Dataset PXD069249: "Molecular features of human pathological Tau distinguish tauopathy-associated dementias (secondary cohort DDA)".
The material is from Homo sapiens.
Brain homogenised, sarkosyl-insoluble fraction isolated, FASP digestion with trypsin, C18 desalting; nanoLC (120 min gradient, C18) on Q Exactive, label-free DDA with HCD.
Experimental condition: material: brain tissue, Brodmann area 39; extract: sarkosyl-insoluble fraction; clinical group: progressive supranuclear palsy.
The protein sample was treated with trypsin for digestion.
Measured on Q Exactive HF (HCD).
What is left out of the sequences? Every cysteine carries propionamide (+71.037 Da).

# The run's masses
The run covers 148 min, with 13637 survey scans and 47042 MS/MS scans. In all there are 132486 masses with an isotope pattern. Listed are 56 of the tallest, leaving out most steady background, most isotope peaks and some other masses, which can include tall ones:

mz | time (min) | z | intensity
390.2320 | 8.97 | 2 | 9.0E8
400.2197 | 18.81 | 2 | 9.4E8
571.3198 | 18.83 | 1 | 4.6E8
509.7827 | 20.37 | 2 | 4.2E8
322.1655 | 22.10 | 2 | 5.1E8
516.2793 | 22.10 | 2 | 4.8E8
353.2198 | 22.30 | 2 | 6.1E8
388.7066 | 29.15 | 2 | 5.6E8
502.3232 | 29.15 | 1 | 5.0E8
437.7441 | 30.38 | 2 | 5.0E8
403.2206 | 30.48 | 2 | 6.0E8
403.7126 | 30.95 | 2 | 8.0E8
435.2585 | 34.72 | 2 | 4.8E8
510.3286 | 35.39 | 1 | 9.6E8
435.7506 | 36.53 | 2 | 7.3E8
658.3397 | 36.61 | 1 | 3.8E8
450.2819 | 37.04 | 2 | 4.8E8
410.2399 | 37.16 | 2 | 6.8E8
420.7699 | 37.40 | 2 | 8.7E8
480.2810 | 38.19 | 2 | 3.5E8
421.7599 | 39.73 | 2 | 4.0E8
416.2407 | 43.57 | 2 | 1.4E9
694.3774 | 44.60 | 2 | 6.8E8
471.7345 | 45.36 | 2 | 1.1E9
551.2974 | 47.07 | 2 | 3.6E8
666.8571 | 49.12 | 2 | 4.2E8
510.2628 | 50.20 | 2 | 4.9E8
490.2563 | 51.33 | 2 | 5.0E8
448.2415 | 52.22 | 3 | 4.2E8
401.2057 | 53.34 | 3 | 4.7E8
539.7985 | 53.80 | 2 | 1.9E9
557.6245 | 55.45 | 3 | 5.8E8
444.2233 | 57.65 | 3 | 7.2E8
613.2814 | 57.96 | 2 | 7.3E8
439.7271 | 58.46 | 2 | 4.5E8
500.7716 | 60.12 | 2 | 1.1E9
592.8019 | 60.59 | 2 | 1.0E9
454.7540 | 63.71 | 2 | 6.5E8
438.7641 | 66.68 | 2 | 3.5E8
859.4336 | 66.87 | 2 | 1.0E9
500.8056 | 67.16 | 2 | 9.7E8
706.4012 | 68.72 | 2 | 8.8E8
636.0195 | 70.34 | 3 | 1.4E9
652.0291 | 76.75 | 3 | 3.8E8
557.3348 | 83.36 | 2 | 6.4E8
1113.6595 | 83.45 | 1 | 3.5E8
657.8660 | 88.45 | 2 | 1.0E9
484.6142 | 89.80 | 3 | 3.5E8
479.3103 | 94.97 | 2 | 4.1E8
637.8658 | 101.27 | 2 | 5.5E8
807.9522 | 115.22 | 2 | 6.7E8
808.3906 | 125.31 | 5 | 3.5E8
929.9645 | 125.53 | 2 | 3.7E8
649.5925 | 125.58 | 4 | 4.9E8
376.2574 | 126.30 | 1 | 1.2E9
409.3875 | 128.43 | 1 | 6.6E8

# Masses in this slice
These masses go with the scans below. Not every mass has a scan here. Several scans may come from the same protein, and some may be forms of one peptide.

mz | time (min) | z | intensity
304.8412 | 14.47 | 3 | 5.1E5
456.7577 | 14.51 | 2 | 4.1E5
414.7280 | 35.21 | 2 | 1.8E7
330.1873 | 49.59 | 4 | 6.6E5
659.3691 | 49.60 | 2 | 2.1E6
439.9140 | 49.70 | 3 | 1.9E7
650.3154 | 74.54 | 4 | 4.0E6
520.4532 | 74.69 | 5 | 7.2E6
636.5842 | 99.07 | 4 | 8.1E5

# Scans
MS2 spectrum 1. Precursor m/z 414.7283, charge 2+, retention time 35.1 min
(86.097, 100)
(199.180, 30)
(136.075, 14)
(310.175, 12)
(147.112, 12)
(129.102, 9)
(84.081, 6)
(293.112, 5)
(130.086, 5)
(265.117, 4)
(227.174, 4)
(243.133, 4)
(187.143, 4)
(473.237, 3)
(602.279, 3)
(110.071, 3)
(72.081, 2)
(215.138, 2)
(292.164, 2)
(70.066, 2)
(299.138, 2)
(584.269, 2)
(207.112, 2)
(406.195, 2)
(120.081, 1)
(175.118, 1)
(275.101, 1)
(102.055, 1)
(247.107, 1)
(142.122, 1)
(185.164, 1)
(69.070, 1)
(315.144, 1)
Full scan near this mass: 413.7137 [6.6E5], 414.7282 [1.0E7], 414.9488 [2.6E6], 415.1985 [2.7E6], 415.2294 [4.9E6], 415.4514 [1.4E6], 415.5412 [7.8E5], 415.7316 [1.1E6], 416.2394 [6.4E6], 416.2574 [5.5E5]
Interpretation: LLEGDGPK, 40%; else other, 60%
Ion assignments: [(70.066, "Imm-P"), (84.081, "Imm-K-NH3"), (86.097, "Imm-L/I"), (102.055, "Imm-E"), (129.102, "y1-H2O"), (130.086, "y1-NH3"), (147.112, "y1"), (199.180, "a2"), (215.138, "int. LE-CO"), (227.174, "b2"), (243.133, "int. LE"), (473.237, "y5"), (584.269, "y6-H2O"), (602.279, "y6")]

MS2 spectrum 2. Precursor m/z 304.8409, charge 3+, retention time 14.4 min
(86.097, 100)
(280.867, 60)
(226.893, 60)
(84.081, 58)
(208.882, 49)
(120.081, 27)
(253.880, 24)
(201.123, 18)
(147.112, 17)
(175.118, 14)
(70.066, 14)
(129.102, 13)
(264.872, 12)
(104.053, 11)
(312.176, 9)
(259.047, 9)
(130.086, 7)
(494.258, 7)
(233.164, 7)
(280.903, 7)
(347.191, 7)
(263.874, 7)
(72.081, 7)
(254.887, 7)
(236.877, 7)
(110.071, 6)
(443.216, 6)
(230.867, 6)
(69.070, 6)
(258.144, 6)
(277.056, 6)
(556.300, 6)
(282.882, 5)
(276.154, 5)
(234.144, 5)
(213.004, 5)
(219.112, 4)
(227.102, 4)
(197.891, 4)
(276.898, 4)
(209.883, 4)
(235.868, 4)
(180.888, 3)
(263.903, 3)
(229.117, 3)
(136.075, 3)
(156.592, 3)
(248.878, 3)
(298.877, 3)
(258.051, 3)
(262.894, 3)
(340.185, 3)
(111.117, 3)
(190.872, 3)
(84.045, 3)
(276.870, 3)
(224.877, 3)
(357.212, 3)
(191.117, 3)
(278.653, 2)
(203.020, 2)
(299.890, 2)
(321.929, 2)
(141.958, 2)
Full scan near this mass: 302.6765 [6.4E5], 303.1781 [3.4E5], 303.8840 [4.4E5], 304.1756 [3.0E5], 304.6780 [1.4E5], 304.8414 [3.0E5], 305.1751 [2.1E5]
Interpretation: KDILMHR, 95%
Ion assignments: [(84.081, "Imm-K-NH3"), (86.097, "Imm-L/I"), (104.053, "Imm-M"), (110.071, "Imm-H"), (156.592, "y2²⁺"), (175.118, "y1"), (227.102, "b2-NH3"), (278.653, "y4²⁺"), (312.176, "y2"), (340.185, "b3-NH3"), (357.212, "b3"), (443.216, "y3"), (556.300, "y4")]

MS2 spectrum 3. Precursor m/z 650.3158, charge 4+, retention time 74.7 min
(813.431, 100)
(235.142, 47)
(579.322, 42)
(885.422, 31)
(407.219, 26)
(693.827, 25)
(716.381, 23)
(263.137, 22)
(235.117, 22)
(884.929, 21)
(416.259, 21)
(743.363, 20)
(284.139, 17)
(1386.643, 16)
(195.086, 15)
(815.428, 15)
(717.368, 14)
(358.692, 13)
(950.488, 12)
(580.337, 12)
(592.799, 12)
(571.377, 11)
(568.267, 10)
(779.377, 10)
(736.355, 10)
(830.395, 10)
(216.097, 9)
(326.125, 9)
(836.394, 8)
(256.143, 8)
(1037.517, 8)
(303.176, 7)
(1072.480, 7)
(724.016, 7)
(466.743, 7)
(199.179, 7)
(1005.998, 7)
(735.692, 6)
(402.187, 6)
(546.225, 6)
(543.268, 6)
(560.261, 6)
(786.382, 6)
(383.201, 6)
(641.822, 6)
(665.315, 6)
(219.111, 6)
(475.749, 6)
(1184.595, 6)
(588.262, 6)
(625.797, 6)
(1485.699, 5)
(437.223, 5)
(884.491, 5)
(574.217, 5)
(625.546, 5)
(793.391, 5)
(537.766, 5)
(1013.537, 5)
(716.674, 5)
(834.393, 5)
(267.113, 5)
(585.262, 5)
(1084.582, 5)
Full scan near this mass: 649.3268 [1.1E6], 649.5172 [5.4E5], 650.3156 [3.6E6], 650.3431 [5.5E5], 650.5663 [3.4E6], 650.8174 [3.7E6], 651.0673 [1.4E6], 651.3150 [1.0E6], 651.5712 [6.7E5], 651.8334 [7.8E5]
Interpretation: VYMGHGGKPWVSDFSHPHYLAGR, 99%
Ion assignments: [(195.086, "int. GH"), (235.117, "int. HP"), (235.142, "a2"), (256.143, "int. PW-CO"), (263.137, "b2"), (284.139, "int. PW"), (303.176, "y3"), (326.125, "int. MGH"), (358.692, "y6²⁺"), (407.219, "y7²⁺"), (416.259, "y4"), (475.749, "y8²⁺"), (560.261, "a5"), (579.322, "y5"), (585.262, "int. PWVSD"), (588.262, "b5"), (592.799, "y10²⁺"), (625.546, "y22⁴⁺"), (625.797, "y22⁴⁺ 13C"), (693.827, "y12²⁺"), (716.381, "y6"), (735.692, "y20³⁺"), (743.363, "y13²⁺"), (779.377, "y21³⁺"), (813.431, "y7"), (830.395, "b8"), (836.394, "y14²⁺"), (884.929, "y15²⁺"), (950.488, "y8"), (1005.998, "y18²⁺"), (1037.517, "y9"), (1184.595, "y10"), (1386.643, "y12"), (1485.699, "y13")]

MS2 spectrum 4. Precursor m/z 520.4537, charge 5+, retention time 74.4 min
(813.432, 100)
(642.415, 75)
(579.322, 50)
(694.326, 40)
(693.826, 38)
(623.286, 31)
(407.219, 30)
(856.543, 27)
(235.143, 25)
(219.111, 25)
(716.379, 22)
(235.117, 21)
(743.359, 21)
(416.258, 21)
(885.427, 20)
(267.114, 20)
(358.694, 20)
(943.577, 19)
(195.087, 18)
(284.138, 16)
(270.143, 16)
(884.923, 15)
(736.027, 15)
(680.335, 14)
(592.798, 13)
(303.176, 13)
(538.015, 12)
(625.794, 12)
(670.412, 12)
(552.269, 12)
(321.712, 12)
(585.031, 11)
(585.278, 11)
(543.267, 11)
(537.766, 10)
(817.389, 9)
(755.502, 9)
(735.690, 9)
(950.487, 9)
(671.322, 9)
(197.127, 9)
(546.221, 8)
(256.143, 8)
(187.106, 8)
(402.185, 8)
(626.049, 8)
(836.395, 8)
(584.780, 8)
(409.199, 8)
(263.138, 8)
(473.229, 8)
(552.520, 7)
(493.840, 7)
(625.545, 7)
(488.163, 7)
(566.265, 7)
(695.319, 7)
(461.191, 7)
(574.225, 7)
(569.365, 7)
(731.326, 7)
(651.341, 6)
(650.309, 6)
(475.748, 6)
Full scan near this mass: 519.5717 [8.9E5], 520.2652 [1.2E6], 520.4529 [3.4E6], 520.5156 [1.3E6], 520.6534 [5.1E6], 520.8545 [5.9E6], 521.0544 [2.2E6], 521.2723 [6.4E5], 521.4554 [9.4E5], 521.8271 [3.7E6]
Same neutral mass as scan 3, in a different charge state and at about the same time. Recurring here: scan 3's y8, y8²⁺, y10²⁺, y12²⁺, y13²⁺, y14²⁺, y15²⁺ and y20³⁺.
Interpretation: VYMGHGGKPWVSDFSHPHYLAGR, 99%
Ion assignments: [(235.143, "a2"), (263.138, "b2"), (303.176, "y3"), (358.694, "y6²⁺"), (407.219, "y7²⁺"), (416.258, "y4"), (475.748, "y8²⁺"), (579.322, "y5"), (592.798, "y10²⁺"), (650.309, "b12²⁺"), (693.826, "y12²⁺"), (694.326, "y12²⁺ 13C"), (716.379, "y6"), (735.690, "y20³⁺"), (736.027, "y20³⁺ 13C"), (743.359, "y13²⁺"), (813.432, "y7"), (836.395, "y14²⁺"), (884.923, "y15²⁺"), (885.427, "y15²⁺ 13C"), (950.487, "y8")]

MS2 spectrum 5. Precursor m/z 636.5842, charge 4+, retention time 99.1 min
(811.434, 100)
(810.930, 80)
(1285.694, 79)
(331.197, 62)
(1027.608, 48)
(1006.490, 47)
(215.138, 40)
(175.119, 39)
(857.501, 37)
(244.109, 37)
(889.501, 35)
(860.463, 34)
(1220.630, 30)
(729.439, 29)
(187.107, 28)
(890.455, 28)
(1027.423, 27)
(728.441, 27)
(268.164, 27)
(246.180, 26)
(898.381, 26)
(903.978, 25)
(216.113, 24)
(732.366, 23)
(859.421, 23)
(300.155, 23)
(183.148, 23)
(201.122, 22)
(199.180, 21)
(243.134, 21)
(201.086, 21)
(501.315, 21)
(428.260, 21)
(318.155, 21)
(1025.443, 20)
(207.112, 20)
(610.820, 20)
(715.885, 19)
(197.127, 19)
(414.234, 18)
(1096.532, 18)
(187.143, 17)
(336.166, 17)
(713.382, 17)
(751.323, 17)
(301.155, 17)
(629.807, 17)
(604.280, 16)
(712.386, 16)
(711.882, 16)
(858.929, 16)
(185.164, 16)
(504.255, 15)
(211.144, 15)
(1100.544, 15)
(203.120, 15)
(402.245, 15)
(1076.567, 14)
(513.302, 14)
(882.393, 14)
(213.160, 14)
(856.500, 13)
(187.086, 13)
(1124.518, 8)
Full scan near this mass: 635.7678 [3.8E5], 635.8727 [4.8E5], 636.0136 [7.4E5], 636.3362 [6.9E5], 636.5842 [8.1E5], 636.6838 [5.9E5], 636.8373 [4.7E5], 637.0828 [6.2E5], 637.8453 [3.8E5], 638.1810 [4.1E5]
Interpretation: YIN[+0.9840]GLDPEPLPLMDLCRRSIR, 40%; else other, 60%
Ion assignments: [(175.119, "y1"), (610.820, "y9²⁺"), (715.885, "y11²⁺"), (1076.567, "y18²⁺"), (1220.630, "y9")]

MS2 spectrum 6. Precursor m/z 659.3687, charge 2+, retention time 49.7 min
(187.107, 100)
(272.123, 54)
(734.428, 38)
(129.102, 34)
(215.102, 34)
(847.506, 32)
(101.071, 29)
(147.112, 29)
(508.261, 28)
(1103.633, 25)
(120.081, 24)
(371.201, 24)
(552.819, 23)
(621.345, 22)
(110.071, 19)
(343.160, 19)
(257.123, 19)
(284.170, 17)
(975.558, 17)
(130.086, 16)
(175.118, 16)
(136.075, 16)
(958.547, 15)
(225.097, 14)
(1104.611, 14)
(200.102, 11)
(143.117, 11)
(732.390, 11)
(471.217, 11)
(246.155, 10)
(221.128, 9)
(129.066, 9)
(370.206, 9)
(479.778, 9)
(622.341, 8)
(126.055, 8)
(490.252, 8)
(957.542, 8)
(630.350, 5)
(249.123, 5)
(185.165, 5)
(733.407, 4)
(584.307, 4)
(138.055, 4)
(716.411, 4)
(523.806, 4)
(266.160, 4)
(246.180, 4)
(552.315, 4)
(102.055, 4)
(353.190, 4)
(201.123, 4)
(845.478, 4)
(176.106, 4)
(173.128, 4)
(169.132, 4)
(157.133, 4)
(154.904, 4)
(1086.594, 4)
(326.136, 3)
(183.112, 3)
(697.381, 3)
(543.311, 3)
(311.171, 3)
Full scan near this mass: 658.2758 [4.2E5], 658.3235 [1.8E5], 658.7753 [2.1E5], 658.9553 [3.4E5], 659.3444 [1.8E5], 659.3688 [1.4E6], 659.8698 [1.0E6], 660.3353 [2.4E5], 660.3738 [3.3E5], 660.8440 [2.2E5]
Interpretation: DVGAQILLHSHK, 99%
Ion assignments: [(101.071, "Imm-Q"), (110.071, "Imm-H"), (129.066, "int. GA"), (129.102, "y1-H2O"), (130.086, "y1-NH3"), (147.112, "y1"), (187.107, "a2"), (200.102, "int. AQ"), (215.102, "b2"), (225.097, "int. HS"), (257.123, "int. GAQ"), (266.160, "y2-H2O"), (272.123, "b3"), (284.170, "y2"), (343.160, "b4"), (353.190, "y3-H2O"), (370.206, "int. GAQI"), (371.201, "y3"), (471.217, "b5"), (479.778, "y8-NH3²⁺"), (490.252, "y4-H2O"), (508.261, "y4"), (523.806, "y9²⁺"), (543.311, "y10-H2O²⁺"), (552.315, "y10²⁺"), (584.307, "b6"), (621.345, "y5"), (697.381, "b7"), (716.411, "y6-H2O"), (734.428, "y6"), (847.506, "y7"), (958.547, "y8-NH3"), (975.558, "y8"), (1086.594, "y10-NH3"), (1103.633, "y10")]

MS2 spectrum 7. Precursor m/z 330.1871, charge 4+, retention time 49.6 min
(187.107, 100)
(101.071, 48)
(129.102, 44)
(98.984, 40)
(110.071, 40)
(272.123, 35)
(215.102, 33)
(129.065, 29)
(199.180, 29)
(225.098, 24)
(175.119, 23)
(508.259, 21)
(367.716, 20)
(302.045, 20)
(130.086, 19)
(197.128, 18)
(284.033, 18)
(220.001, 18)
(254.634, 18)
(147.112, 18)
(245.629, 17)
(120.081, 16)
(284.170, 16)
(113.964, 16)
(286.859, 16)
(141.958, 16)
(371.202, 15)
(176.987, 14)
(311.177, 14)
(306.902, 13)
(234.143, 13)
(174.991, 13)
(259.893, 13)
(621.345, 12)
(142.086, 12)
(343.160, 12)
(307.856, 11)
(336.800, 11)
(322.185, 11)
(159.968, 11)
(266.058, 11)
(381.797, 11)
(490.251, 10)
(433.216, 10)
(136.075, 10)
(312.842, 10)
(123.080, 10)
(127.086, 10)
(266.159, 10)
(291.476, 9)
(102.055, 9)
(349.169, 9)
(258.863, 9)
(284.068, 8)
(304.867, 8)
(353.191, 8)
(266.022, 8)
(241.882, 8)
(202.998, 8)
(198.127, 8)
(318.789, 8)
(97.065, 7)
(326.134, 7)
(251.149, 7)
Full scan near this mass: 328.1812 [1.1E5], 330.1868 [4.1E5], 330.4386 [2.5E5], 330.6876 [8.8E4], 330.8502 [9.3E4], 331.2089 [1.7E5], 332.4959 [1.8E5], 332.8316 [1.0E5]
Same neutral mass as scan 6, at another charge and at about the same time. Shared peaks include scan 6's b2, b3, b4, y1, y2, y3, y4 and y5.
Interpretation: DVGAQILLHSHK, 99%
Ion assignments: [(101.071, "Imm-Q"), (110.071, "Imm-H"), (129.102, "y1-H2O"), (130.086, "y1-NH3"), (147.112, "y1"), (187.107, "a2"), (215.102, "b2"), (245.629, "y4-H2O²⁺"), (254.634, "y4²⁺"), (266.159, "y2-H2O"), (272.123, "b3"), (284.170, "y2"), (311.177, "y5²⁺"), (343.160, "b4"), (353.191, "y3-H2O"), (367.716, "y6²⁺"), (371.202, "y3"), (490.251, "y4-H2O"), (508.259, "y4"), (621.345, "y5")]

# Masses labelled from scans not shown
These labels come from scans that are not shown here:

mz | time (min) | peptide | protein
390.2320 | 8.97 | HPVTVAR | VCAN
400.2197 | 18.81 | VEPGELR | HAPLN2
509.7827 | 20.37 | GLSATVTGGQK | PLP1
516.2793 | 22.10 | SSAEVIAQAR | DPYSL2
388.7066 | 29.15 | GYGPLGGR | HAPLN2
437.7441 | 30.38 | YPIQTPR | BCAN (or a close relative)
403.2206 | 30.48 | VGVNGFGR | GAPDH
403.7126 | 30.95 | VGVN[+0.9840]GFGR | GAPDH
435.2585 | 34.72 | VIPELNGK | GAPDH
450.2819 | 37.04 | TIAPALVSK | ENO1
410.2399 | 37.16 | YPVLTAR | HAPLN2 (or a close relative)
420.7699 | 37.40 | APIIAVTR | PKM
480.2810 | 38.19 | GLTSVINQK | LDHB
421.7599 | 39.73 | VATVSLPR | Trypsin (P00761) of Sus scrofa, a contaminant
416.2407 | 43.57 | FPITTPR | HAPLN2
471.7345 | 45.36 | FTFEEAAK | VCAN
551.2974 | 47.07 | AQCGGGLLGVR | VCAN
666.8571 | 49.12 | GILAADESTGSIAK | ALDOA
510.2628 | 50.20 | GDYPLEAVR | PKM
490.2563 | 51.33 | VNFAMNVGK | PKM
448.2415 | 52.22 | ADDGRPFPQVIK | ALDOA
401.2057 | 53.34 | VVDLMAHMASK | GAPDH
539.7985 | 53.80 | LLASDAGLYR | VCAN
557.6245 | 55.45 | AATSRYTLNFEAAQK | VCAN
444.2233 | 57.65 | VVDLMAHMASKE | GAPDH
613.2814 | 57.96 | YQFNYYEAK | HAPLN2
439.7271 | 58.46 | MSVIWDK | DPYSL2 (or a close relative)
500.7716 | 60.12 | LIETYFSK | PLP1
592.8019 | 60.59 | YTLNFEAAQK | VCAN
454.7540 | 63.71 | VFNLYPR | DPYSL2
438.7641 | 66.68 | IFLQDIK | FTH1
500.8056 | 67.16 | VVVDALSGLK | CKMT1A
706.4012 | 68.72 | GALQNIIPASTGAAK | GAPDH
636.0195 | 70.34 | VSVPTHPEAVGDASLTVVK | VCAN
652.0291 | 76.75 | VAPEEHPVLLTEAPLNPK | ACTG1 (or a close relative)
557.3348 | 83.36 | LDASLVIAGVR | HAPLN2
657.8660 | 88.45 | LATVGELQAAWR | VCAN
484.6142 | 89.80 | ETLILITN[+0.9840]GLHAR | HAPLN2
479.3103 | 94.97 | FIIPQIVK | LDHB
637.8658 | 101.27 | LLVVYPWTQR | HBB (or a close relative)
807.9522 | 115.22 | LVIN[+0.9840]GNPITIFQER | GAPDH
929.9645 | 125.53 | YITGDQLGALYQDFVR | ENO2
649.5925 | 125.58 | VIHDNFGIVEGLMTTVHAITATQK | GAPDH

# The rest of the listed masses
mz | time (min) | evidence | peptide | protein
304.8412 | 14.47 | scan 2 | KDILMHR | CNDP2
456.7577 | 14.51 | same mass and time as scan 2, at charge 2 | KDILMHR | CNDP2
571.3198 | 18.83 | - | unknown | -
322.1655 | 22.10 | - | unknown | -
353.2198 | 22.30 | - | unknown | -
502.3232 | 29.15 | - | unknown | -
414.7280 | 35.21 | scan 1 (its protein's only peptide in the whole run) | LLEGDGPK (only a guess) | CRABP1, if the peptide is right (rests on one peptide)
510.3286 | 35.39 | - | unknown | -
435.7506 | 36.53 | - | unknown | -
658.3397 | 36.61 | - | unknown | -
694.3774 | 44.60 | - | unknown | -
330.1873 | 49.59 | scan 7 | DVGAQILLHSHK | CNDP2
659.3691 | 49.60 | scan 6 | DVGAQILLHSHK | CNDP2
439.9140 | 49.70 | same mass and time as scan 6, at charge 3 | DVGAQILLHSHK | CNDP2
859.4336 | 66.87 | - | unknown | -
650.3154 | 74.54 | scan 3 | VYMGHGGKPWVSDFSHPHYLAGR | CNDP2
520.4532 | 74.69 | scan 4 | VYMGHGGKPWVSDFSHPHYLAGR | CNDP2
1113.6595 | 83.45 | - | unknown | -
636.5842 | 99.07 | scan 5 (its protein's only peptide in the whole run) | YIN[+0.9840]GLDPEPLPLMDLCRRSIR (only a guess) | SPSB4, if the peptide is right (rests on one peptide)
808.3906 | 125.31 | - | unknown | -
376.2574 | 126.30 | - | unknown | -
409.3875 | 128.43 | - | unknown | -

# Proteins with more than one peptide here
- Scans 2, 3, 4, 6 and 7: 3 peptides of Cytosolic non-specific dipeptidase (CNDP2, Q96KP4). These scans cover residues 290-308 and 376-398 of its 475 residues.